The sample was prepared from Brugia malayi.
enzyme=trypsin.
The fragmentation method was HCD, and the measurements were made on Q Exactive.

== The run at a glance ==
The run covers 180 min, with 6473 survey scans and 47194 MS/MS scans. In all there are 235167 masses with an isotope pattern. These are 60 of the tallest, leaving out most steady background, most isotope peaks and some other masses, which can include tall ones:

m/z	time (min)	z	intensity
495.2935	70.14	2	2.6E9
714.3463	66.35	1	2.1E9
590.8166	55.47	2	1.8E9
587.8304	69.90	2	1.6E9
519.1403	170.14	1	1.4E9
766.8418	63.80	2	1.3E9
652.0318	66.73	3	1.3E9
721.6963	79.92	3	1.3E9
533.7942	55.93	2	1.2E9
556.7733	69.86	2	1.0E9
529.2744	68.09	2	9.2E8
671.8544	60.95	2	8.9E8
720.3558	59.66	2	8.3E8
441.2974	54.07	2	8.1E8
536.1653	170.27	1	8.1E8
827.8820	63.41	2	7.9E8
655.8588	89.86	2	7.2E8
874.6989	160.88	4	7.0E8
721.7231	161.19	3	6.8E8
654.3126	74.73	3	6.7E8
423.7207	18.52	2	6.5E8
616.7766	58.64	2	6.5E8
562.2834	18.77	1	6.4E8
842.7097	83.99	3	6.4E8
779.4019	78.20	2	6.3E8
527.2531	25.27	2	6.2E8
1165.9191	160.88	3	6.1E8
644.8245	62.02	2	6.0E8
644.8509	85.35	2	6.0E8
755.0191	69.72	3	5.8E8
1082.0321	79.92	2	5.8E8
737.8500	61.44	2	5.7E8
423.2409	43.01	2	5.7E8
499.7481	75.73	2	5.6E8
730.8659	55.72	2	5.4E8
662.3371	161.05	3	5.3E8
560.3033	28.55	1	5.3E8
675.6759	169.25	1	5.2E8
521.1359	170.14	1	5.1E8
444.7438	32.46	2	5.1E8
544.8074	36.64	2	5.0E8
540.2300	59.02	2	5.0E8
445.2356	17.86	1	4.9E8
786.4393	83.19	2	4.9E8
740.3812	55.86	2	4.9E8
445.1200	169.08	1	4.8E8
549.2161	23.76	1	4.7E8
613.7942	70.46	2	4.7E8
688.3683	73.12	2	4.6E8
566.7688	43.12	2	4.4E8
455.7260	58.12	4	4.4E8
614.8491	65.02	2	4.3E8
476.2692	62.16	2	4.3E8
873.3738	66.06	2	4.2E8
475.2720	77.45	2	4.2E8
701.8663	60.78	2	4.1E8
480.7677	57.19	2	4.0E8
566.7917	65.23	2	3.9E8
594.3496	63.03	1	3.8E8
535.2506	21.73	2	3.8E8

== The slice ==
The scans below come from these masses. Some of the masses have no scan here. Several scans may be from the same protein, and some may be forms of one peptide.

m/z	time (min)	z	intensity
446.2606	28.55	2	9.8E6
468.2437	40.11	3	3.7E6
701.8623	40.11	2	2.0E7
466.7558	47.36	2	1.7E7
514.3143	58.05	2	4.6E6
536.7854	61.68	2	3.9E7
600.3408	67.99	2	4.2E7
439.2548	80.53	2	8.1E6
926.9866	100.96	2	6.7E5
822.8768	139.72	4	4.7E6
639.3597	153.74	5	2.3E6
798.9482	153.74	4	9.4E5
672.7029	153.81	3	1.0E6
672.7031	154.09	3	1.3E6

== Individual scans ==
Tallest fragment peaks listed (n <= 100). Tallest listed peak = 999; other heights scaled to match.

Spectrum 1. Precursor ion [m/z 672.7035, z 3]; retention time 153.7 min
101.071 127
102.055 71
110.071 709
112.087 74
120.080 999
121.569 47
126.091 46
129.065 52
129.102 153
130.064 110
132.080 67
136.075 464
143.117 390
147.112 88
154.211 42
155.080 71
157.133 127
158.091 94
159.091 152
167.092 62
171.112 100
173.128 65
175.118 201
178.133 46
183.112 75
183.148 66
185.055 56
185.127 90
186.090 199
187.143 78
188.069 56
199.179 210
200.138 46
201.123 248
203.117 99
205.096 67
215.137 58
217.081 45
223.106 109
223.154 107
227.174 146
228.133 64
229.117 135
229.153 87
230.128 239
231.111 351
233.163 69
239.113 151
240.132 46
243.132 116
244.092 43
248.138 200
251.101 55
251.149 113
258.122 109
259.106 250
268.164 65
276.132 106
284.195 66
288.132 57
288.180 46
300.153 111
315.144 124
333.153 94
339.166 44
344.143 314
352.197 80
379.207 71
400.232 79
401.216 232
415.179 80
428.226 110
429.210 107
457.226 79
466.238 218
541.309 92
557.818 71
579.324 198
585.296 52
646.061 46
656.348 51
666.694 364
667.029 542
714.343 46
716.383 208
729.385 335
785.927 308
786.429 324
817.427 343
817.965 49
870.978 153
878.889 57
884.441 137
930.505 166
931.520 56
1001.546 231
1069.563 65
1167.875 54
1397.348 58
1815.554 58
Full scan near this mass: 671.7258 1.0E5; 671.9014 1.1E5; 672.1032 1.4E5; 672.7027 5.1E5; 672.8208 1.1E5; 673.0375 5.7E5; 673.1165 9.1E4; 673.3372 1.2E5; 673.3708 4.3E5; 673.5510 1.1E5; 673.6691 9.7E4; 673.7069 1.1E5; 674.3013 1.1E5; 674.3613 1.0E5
Peak identities: 101.071 a1; 110.071 imm(H); 112.087 imm(R-NH3); 120.080 imm(F); 143.117 int GI-CO; 157.133 int IA-CO; 158.091 y1-NH3; 171.112 int GI; 173.128 int LS-CO; 175.118 y1; 183.112 int LS-H2O; 185.127 int IA; 187.143 int IT-CO; 199.179 int IL-CO; 201.123 int LS; 205.096 int FG; 215.137 int IT; 223.154 int HL-CO; 227.174 int IL; 229.117 int LD; 239.113 int TH; 248.138 a2; 251.149 int HL; 258.122 b2-H2O; 259.106 b2-NH3; 276.132 b2; 284.195 int GIL; 300.153 int DIA; 315.144 b3-H2O; 333.153 b3; 344.143 int LDD; 352.197 int ITH; 379.207 y3; 415.179 int DDIA; 428.226 b4-H2O; 429.210 b4-NH3; 457.226 int LLDD; 466.238 y4; 541.309 b5-H2O; 557.818 y10^2+; 579.324 y5; 666.694 prec-H2O^3+; 667.029 prec-NH3^3+; 716.383 y6; 729.385 y13^2+; 785.927 y14^2+; 786.429 y14^2+ M+1; 817.427 y7; 870.978 y16^2+; 884.441 b8-H2O; 930.505 y8; 1001.546 y9
Leading candidate: QFGILLDDIAITHLSFGR
Estimated probability: 99%
Source protein: Prohibitin (bma-phb-1, A0A0J9YC91)

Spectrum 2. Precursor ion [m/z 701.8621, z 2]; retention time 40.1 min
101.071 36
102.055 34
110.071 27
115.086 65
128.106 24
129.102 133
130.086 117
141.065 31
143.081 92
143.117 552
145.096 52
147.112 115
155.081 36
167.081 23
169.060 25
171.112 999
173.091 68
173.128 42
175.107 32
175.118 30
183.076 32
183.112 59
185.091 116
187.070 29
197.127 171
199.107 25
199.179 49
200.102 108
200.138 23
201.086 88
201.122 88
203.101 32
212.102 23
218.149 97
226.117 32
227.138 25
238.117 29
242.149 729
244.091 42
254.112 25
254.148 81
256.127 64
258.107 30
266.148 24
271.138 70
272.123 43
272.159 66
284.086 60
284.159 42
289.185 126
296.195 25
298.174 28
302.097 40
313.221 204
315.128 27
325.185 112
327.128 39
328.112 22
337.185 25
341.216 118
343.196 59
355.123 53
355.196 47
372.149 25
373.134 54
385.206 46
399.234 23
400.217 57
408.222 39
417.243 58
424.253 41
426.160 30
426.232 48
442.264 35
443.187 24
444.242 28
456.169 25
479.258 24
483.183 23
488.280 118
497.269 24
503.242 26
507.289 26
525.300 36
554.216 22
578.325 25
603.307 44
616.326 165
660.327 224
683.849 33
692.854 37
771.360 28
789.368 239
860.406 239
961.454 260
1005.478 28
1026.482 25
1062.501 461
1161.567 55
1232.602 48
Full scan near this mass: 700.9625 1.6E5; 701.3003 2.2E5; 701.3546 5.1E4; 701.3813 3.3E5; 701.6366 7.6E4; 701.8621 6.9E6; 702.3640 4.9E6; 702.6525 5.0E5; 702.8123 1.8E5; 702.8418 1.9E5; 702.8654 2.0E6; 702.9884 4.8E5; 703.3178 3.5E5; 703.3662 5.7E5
Peak identities: 101.071 imm(Q); 102.055 imm(E); 115.086 int AA-CO; 129.102 y1-H2O; 130.086 y1-NH3; 143.081 int AA; 143.117 a2; 145.096 int TA-CO; 147.112 y1; 155.081 int TA-H2O; 169.060 int EG-H2O; 171.112 b2; 173.091 int TA; 175.107 int TT-CO; 183.076 int AE-H2O; 185.091 int TT-H2O; 187.070 int EG; 200.102 int AQ; 200.138 y2-H2O; 201.086 int AE; 201.122 y2-NH3; 203.101 int TT; 218.149 y2; 242.149 b3; 244.091 int GDA; 258.107 int AEG; 271.138 int AQA; 272.159 y3-NH3; 284.086 int EGD-H2O; 289.185 y3; 302.097 int EGD; 313.221 a4; 315.128 int DAQ; 341.216 b4; 343.196 int AAVT; 372.149 int GDAQ; 373.134 int AEGD; 399.234 y4-H2O; 400.217 y4-NH3; 417.243 y4; 424.253 b5-H2O; 442.264 b5; 488.280 y5; 525.300 b6-H2O; 603.307 y6; 660.327 y7; 692.854 prec-H2O^2+; 771.360 y8-H2O; 789.368 y8; 860.406 y9; 961.454 y10; 1062.501 y11; 1161.567 y12; 1232.602 y13
Leading candidate: VAAVTTAEGDAQAAK
Estimated probability: 99%
Source protein: Prohibitin (bma-phb-1, A0A0J9YC91)

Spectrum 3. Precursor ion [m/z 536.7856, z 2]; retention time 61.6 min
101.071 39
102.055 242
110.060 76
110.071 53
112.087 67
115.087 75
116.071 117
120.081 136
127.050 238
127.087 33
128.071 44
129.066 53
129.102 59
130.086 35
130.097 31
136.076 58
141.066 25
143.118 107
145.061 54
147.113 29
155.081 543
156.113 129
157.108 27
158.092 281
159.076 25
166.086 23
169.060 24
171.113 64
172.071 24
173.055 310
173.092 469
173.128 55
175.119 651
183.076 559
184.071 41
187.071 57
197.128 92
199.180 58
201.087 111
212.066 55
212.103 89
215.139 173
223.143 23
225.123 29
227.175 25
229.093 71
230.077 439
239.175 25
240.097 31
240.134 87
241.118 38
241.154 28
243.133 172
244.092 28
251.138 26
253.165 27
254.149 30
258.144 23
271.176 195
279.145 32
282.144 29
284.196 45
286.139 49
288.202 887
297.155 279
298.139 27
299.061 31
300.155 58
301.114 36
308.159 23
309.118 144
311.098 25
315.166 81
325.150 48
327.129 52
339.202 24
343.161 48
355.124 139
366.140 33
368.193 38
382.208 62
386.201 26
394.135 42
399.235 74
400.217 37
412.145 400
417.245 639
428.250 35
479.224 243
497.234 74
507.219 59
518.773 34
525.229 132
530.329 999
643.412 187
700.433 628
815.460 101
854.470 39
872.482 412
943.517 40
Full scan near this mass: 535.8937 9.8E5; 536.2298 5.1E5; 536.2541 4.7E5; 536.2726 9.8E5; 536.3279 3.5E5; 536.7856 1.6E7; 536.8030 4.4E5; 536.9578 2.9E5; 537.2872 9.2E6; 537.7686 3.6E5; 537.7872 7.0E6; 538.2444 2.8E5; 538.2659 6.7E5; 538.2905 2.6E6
Peak identities: 101.071 int AG-CO; 102.055 a1; 112.087 imm(R-NH3); 129.066 int AG; 143.118 int GL-CO; 145.061 int GD-CO; 157.108 y1-H2O; 158.092 y1-NH3; 171.113 int GL; 173.055 int GD; 173.092 a2; 175.119 y1; 183.076 b2-H2O; 199.180 int LI-CO; 201.087 b2; 215.139 int IE-CO; 225.123 int IE-H2O; 227.175 int LI; 230.077 int GDG; 240.097 b3-H2O; 243.133 int IE; 244.092 int AGD; 271.176 y2-NH3; 284.196 int GLI; 286.139 int DGL; 288.202 y2; 301.114 int AGDG; 343.161 int GDGL; 355.124 b4-H2O; 399.235 y3-H2O; 400.217 y3-NH3; 412.145 b5-H2O; 417.245 y3; 525.229 b6-H2O; 530.329 y4; 643.412 y5; 700.433 y6; 815.460 y7; 854.470 y8-H2O; 872.482 y8; 943.517 y9
Leading candidate: EAGDGLIELR
Estimated probability: 99%
Source protein: Prohibitin (bma-phb-1, A0A0J9YC91)

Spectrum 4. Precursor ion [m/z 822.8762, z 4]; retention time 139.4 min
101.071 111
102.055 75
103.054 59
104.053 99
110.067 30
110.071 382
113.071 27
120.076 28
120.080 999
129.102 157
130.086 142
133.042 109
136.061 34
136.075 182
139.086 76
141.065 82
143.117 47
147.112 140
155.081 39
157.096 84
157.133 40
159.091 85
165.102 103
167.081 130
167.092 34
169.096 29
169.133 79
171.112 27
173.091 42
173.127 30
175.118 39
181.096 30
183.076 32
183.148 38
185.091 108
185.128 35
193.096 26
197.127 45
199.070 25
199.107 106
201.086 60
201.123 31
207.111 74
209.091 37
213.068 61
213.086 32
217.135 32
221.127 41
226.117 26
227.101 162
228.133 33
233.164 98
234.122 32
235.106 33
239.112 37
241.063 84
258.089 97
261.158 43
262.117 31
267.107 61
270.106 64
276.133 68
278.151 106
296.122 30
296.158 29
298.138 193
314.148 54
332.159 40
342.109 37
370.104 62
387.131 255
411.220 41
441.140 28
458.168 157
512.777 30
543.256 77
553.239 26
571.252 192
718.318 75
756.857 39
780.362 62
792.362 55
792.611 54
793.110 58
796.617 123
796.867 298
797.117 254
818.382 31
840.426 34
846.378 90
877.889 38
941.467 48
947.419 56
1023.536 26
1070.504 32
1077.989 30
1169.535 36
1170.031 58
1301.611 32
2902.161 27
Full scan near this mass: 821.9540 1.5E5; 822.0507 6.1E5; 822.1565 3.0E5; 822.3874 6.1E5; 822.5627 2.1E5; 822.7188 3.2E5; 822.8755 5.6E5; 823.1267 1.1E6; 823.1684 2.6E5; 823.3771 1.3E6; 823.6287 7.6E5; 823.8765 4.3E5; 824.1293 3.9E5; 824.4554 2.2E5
Peak identities: no assignments
Leading candidate: none found

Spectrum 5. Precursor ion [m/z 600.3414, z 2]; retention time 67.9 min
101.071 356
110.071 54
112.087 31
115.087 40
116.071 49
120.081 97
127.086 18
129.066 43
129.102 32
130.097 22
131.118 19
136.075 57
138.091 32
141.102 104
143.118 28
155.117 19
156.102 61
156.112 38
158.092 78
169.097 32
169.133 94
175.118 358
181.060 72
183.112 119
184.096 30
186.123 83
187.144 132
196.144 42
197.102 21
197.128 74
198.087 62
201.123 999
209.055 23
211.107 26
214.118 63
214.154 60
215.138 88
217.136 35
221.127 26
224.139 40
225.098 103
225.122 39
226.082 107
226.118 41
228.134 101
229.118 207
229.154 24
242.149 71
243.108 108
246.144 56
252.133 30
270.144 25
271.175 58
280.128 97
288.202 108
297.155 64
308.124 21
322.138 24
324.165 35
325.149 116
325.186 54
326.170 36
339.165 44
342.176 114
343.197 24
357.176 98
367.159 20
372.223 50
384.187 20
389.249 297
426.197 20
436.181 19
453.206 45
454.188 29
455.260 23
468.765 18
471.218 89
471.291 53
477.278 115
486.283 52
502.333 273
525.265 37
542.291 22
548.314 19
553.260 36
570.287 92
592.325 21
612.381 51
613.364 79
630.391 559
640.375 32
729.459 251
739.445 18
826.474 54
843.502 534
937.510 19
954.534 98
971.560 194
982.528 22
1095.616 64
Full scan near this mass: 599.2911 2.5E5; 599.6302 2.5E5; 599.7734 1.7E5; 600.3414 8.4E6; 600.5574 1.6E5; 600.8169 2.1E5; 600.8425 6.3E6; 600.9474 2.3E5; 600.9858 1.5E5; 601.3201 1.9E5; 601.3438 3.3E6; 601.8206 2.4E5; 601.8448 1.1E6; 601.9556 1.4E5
Peak identities: 101.071 imm(Q); 112.087 imm(R-NH3); 158.092 y1-NH3; 175.118 y1; 186.123 int NV-CO; 187.144 int IT-CO; 197.128 int IT-H2O; 201.123 a2; 211.107 b2-H2O; 214.118 int NV; 214.154 int LQ-CO; 215.138 int IT; 228.134 int VQ; 229.118 b2; 242.149 int LQ; 243.108 int QN; 271.175 y2-NH3; 288.202 y2; 325.186 int QIT-H2O; 339.165 b3-H2O; 342.176 int QNV; 343.197 int QIT; 357.176 b3; 372.223 y3-NH3; 389.249 y3; 453.206 b4-H2O; 454.188 b4-NH3; 455.260 int LQNV; 471.218 b4; 477.278 y8-H2O^2+; 486.283 y8^2+; 502.333 y4; 542.291 a5; 553.260 b5-NH3; 570.287 b5; 612.381 y5-H2O; 613.364 y5-NH3; 630.391 y5; 729.459 y6; 826.474 y7-NH3; 843.502 y7; 954.534 y8-NH3; 971.560 y8
Leading candidate: DLQNVQITLR
Estimated probability: 99%
Source protein: Prohibitin (bma-phb-1, A0A0J9YC91)

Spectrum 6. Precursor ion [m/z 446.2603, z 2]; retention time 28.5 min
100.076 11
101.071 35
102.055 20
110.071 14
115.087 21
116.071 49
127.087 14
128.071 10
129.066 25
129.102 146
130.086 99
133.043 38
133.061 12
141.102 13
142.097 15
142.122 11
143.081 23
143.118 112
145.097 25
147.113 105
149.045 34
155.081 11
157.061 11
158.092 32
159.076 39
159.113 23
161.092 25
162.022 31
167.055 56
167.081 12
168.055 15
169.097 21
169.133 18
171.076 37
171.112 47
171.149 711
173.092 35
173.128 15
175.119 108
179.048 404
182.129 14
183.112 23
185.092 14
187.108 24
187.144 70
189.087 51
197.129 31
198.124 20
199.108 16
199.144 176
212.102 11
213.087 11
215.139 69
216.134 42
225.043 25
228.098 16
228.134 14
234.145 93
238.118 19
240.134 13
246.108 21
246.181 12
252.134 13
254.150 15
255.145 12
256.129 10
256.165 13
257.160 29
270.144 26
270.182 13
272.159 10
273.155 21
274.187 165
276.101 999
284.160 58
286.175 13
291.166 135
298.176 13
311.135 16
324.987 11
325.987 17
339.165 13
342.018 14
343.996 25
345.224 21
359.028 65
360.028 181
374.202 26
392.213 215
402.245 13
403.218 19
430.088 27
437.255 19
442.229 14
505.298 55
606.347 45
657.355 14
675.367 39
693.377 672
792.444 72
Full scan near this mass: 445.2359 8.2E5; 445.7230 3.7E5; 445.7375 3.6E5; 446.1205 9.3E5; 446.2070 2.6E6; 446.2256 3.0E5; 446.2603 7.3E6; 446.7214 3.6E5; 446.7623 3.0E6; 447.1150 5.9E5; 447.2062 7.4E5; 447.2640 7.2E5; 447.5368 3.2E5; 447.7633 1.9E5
Peak identities: 129.102 y1-H2O; 130.086 y1-NH3; 147.113 y1; 171.149 a2; 199.144 b2; 216.134 y2-H2O; 228.098 int TGS-H2O; 234.145 y2; 246.108 int TGS; 254.150 int ITG-H2O; 272.159 int ITG; 273.155 y3-H2O; 286.175 b3; 291.166 y3; 374.202 y4-H2O; 392.213 y4; 403.218 int STIT; 437.255 prec-H2O^2+; 505.298 y5; 606.347 y6; 675.367 y7-H2O; 693.377 y7; 792.444 y8
Leading candidate: VVSTITGSK
Estimated probability: 99%
Source protein: Prohibitin (bma-phb-1, A0A0J9YC91)

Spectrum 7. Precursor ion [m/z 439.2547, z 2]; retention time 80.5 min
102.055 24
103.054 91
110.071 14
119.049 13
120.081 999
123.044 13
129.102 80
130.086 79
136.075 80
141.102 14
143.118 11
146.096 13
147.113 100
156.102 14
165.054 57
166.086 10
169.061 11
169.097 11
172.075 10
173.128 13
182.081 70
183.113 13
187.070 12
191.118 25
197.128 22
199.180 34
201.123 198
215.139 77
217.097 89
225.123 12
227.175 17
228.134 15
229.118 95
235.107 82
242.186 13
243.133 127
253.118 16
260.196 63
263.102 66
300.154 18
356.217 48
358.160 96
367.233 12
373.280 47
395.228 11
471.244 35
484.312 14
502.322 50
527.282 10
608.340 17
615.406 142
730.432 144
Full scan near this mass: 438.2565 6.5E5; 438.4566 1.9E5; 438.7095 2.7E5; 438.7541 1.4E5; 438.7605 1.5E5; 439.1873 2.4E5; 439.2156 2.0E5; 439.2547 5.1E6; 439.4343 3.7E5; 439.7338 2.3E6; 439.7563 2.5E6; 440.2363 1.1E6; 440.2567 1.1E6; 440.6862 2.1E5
Peak identities: 102.055 imm(E); 120.081 imm(F); 129.102 y1-H2O; 130.086 y1-NH3; 147.113 y1; 199.180 int LL-CO; 201.123 int DI-CO; 215.139 int IE-CO; 225.123 int IE-H2O; 227.175 int LL; 229.118 int DI; 235.107 a2; 242.186 y2-H2O; 243.133 int IE; 260.196 y2; 263.102 b2; 356.217 int IEL; 358.160 int DIE; 373.280 y3; 471.244 int DIEL; 484.312 y4-H2O; 502.322 y4; 615.406 y5; 730.432 y6
Leading candidate: FDIELLK
Estimated probability: 99%
Source protein: peptidylprolyl isomerase (FKBP13, O96335)

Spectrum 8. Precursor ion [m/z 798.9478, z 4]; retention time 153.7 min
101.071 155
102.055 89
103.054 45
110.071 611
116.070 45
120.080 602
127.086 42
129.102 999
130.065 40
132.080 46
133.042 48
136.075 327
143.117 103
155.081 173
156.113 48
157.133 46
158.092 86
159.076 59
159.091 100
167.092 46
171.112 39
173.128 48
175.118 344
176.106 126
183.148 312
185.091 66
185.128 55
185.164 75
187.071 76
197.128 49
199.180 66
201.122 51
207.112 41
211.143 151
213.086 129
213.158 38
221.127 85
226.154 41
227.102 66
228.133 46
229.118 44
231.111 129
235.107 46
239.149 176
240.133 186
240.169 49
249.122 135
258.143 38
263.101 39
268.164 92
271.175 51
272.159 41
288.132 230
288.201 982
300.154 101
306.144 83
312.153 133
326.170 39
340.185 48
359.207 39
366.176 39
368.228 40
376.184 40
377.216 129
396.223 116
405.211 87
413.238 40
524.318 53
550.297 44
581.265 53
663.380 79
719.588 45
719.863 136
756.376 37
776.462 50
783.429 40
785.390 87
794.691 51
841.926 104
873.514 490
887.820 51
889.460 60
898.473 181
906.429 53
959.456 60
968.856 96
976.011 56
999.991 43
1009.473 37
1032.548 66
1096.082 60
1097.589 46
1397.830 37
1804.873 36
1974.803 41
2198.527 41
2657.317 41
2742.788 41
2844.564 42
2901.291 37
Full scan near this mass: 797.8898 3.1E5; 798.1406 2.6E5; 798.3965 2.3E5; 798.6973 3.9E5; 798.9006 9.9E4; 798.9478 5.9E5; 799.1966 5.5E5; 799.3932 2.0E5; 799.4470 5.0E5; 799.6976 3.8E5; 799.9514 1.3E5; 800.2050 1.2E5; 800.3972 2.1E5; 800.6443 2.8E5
Peak identities: 101.071 imm(Q); 102.055 imm(E); 110.071 imm(H); 120.080 imm(F); 127.086 int PG-CO; 143.117 int IG-CO; 155.081 int PG; 158.092 y1-NH3; 159.076 int TG; 171.112 int IG; 175.118 y1; 183.148 int IP-CO; 185.091 int PD-CO; 185.164 int VI-CO; 187.071 int GE; 201.122 int DI-CO; 211.143 int IP; 213.086 int PD; 213.158 int VI; 221.127 a2; 226.154 int KP; 229.118 int DI; 231.111 b2-H2O; 235.107 int FD-CO; 240.133 int TGV-H2O; 249.122 b2; 258.143 int TGV; 263.101 int FD; 268.164 int IPG; 271.175 y2-NH3; 288.132 b3-H2O; 288.201 y2; 300.154 int IGE; 306.144 b3; 312.153 int PDV; 376.184 int IFD; 377.216 a4; 396.223 int PGIQ; 405.211 b4; 524.318 int PGIQK; 550.297 y4; 663.380 y5; 719.863 b14^2+; 776.462 y6; 785.390 b15^2+; 841.926 b16^2+; 873.514 y7; 889.460 b17-H2O^2+; 898.473 b17^2+; 968.856 b27^3+; 1096.082 b21^2+
Leading candidate: FTGVKPDVIGEGTHMLIPGIQKPIIFDIR via the M+1 peak
Estimated probability: 99%
Source protein: Prohibitin (bma-phb-1, A0A0J9YC91)

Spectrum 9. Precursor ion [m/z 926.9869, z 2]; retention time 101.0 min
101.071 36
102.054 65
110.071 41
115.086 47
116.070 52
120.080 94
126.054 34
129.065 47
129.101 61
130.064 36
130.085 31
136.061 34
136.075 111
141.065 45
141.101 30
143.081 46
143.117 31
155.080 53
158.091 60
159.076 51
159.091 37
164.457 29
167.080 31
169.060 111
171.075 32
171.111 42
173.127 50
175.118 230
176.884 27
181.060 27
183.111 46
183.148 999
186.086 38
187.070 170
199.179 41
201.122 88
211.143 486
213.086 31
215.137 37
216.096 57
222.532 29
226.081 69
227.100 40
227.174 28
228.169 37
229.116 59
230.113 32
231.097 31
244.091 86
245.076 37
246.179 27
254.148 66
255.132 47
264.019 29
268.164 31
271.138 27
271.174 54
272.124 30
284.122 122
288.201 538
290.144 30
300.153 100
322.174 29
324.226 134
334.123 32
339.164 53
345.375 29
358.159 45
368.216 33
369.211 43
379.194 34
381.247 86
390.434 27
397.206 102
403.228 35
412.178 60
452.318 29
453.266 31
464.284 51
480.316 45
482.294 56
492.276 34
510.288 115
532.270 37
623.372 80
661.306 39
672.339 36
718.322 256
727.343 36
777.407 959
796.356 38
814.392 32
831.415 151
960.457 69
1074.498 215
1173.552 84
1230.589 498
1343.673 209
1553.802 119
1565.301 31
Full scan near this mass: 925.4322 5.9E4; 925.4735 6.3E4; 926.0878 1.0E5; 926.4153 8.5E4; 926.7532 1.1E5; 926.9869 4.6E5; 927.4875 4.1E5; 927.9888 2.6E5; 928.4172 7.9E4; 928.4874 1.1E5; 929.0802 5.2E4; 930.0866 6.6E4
Peak identities: 102.054 a1; 143.117 int GI-CO; 158.091 y1-NH3; 159.076 a2; 169.060 b2-H2O; 171.111 int GI; 175.118 y1; 183.148 int IP-CO; 187.070 b2; 199.179 int II-CO; 201.122 int DL-CO; 211.143 int IP; 216.096 int NE-CO; 226.081 int NE-H2O; 227.174 int II; 229.116 int DL; 244.091 int NE; 245.076 int ED; 268.164 int GIP; 271.138 int GVN; 271.174 y2-NH3; 288.201 y2; 300.153 b3; 324.226 int IPI; 358.159 int EDL; 369.211 a4; 379.194 b4-H2O; 381.247 int GIPI; 397.206 b4; 403.228 y3; 480.316 int PIIGV; 482.294 a5; 492.276 b5-H2O; 510.288 b5; 532.270 y4; 623.372 b6; 661.306 y5; 672.339 y12^2+; 777.407 y14^2+; 814.392 y7-NH3; 831.415 y7; 960.457 y8; 1074.498 y9; 1230.589 y11; 1343.673 y12; 1553.802 y14
Leading candidate: EGIPIIGVNELGEEDLR
Estimated probability: 99%
Source protein: Bm10547 (Bma-lmtr-3, A0A0K0INM2)

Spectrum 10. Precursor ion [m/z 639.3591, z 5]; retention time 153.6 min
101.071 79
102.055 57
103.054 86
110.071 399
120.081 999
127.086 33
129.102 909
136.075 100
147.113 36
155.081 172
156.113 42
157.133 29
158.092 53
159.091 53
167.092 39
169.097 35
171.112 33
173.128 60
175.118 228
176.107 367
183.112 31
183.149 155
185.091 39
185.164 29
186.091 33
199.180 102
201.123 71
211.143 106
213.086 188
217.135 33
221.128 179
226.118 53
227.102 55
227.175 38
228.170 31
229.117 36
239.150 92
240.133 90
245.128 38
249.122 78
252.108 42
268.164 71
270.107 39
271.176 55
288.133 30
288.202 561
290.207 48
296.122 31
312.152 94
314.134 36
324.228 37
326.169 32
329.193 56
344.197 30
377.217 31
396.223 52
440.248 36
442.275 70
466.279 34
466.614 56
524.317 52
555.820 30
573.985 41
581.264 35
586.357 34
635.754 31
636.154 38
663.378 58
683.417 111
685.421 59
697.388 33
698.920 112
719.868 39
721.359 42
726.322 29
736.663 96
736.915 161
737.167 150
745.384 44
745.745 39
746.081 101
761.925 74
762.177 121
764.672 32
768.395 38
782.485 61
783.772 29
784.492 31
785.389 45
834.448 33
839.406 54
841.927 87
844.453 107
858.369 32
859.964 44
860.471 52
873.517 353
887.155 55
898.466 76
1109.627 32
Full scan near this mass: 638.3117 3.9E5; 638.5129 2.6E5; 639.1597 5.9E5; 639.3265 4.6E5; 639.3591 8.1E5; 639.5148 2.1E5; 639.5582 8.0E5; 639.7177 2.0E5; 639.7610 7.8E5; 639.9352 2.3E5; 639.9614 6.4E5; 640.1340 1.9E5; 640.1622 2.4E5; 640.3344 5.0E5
Peak identities: 101.071 imm(Q); 102.055 imm(E); 110.071 imm(H); 120.081 imm(F); 158.092 y1-NH3; 175.118 y1; 221.128 a2; 249.122 b2; 268.164 int IPG; 271.176 y2-NH3; 288.133 b3-H2O; 288.202 y2; 312.152 int PDV; 324.228 int LIP; 396.223 int PGIQ; 440.248 int VKPD; 466.279 y12^3+; 466.614 y12^3+ M+1; 524.317 int PGIQK; 635.754 prec-NH3^5+; 663.378 y5; 698.920 y12^2+; 719.868 b14^2+; 745.384 b7; 745.745 y20^3+; 746.081 y20^3+ M+1; 785.389 b15^2+; 841.927 b16^2+; 844.453 b8; 873.517 y7; 887.155 y24^3+; 898.466 b17^2+
Leading candidate: FTGVKPDVIGEGTHMLIPGIQKPIIFDIR via the M+1 peak
Estimated probability: 90%
Source protein: Prohibitin (bma-phb-1, A0A0J9YC91)

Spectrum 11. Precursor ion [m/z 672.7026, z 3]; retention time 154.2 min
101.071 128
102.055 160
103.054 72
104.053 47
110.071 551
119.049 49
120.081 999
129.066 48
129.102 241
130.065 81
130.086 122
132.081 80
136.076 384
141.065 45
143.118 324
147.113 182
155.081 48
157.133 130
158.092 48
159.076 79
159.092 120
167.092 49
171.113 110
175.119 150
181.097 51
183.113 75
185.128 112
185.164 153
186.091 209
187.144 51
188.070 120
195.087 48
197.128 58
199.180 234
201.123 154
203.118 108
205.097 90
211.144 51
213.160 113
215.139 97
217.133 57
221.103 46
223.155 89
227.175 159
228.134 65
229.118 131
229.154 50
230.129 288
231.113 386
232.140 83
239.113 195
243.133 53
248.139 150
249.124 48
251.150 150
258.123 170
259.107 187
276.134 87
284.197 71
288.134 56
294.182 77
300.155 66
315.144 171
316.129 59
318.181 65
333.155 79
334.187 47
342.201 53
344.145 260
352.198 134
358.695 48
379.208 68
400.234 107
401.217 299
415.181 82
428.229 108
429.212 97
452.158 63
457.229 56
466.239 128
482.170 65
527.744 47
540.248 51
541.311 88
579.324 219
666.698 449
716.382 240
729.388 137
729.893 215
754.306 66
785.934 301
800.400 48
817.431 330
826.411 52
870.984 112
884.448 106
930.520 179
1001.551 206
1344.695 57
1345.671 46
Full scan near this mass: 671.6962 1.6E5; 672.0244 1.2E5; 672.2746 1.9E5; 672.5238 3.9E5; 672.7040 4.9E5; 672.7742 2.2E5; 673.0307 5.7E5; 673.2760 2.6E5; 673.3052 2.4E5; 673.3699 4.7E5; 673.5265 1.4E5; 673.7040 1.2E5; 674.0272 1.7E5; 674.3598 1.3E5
The same precursor as scan 1. The peaks in common include scan 1's y5, y6, y7, y8, y9, y13^2+, y14^2+ and y16^2+.
Peak identities: 101.071 a1; 110.071 imm(H); 120.081 imm(F); 143.118 int GI-CO; 157.133 int IA-CO; 158.092 y1-NH3; 171.113 int GI; 175.119 y1; 183.113 int LS-H2O; 185.128 int IA; 187.144 int IT-CO; 197.128 int IT-H2O; 199.180 int IL-CO; 201.123 int LS; 205.097 int FG; 215.139 int IT; 221.103 int TH-H2O; 223.155 int HL-CO; 227.175 int IL; 229.118 int LD; 232.140 y2; 239.113 int TH; 248.139 a2; 251.150 int HL; 258.123 b2-H2O; 259.107 b2-NH3; 276.134 b2; 284.197 int GIL; 300.155 int DIA; 315.144 b3-H2O; 316.129 b3-NH3; 318.181 int FGI; 333.155 b3; 334.187 int ITH-H2O; 342.201 int LLD; 344.145 int LDD; 352.198 int ITH; 358.695 y6^2+; 379.208 y3; 415.181 int DDIA; 428.229 b4-H2O; 429.212 b4-NH3; 457.229 int LLDD; 466.239 y4; 541.311 b5-H2O; 579.324 y5; 666.698 prec-H2O^3+; 716.382 y6; 729.388 y13^2+; 729.893 y13^2+ M+1; 785.934 y14^2+; 800.400 y7-NH3; 817.431 y7; 870.984 y16^2+; 884.448 b8-H2O; 930.520 y8; 1001.551 y9; 1344.695 y12
Leading candidate: QFGILLDDIAITHLSFGR
Estimated probability: 99%
Source protein: Prohibitin (bma-phb-1, A0A0J9YC91)

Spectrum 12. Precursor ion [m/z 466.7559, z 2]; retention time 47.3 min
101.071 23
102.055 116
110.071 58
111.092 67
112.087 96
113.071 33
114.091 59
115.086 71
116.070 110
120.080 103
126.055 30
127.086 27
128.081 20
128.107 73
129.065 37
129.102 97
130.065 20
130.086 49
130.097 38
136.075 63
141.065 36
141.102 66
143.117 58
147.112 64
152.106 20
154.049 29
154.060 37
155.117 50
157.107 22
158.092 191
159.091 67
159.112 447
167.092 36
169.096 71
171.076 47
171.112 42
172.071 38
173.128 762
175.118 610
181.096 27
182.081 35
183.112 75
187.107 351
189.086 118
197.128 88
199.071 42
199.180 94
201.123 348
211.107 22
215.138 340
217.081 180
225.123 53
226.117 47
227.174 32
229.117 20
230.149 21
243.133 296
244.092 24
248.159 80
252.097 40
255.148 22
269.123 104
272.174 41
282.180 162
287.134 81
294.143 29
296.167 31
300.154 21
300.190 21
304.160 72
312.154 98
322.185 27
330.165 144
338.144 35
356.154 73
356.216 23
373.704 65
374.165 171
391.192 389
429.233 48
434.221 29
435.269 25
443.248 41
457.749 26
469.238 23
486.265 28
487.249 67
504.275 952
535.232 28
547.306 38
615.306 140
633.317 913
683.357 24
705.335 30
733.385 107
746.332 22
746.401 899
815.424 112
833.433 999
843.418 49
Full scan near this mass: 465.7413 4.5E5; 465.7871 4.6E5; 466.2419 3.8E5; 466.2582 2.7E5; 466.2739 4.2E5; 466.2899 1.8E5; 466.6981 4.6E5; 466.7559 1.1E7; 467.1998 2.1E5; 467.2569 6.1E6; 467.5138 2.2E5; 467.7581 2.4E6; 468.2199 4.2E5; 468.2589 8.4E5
Peak identities: 102.055 imm(E); 112.087 imm(R-NH3); 157.107 y1-H2O; 158.092 y1-NH3; 159.112 a2; 169.096 b2-H2O; 173.128 int SL-CO; 175.118 y1; 183.112 int SL-H2O; 187.107 b2; 189.086 int SE-CO; 199.071 int SE-H2O; 201.123 int SL; 215.138 int LE-CO; 217.081 int SE; 225.123 int LE-H2O; 243.133 int LE; 282.180 b3-H2O; 287.134 y2-NH3; 300.190 b3; 304.160 y2; 312.154 int SLE-H2O; 330.165 int SLE; 356.216 int LEL; 373.704 y6^2+; 374.165 y3-NH3; 391.192 y3; 429.233 b4; 443.248 int SLEL; 457.749 prec-H2O^2+; 486.265 y4-H2O; 487.249 y4-NH3; 504.275 y4; 615.306 y5-H2O; 633.317 y5; 746.401 y6; 815.424 y7-H2O; 833.433 y7
Leading candidate: VSLELSER
Estimated probability: 99%
Source protein: Prohibitin (bma-phb-1, A0A0J9YC91)

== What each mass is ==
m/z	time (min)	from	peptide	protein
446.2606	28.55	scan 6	VVSTITGSK	bma-phb-1
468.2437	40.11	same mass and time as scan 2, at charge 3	VAAVTTAEGDAQAAK	bma-phb-1
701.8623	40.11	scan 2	VAAVTTAEGDAQAAK	bma-phb-1
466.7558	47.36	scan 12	VSLELSER	bma-phb-1
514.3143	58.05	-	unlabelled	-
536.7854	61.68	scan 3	EAGDGLIELR	bma-phb-1
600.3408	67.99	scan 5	DLQNVQITLR	bma-phb-1
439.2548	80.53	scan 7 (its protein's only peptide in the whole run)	FDIELLK	FKBP13 (rests on one peptide)
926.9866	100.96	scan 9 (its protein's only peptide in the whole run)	EGIPIIGVNELGEEDLR	Bma-lmtr-3 (rests on one peptide)
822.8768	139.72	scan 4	unlabelled	-
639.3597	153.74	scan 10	FTGVKPDVIGEGTHMLIPGIQKPIIFDIR via the M+1 peak	bma-phb-1
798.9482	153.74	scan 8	FTGVKPDVIGEGTHMLIPGIQKPIIFDIR via the M+1 peak	bma-phb-1
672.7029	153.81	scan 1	QFGILLDDIAITHLSFGR	bma-phb-1
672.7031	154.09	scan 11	QFGILLDDIAITHLSFGR	bma-phb-1

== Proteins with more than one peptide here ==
- Scans 1, 2, 3, 5, 6, 8, 10, 11 and 12: 7 peptides of Prohibitin (bma-phb-1, A0A0J9YC91). These scans cover residues 45-73, 78-96, 153-160, 163-180, 211-225 and 233-242 of its 276 residues.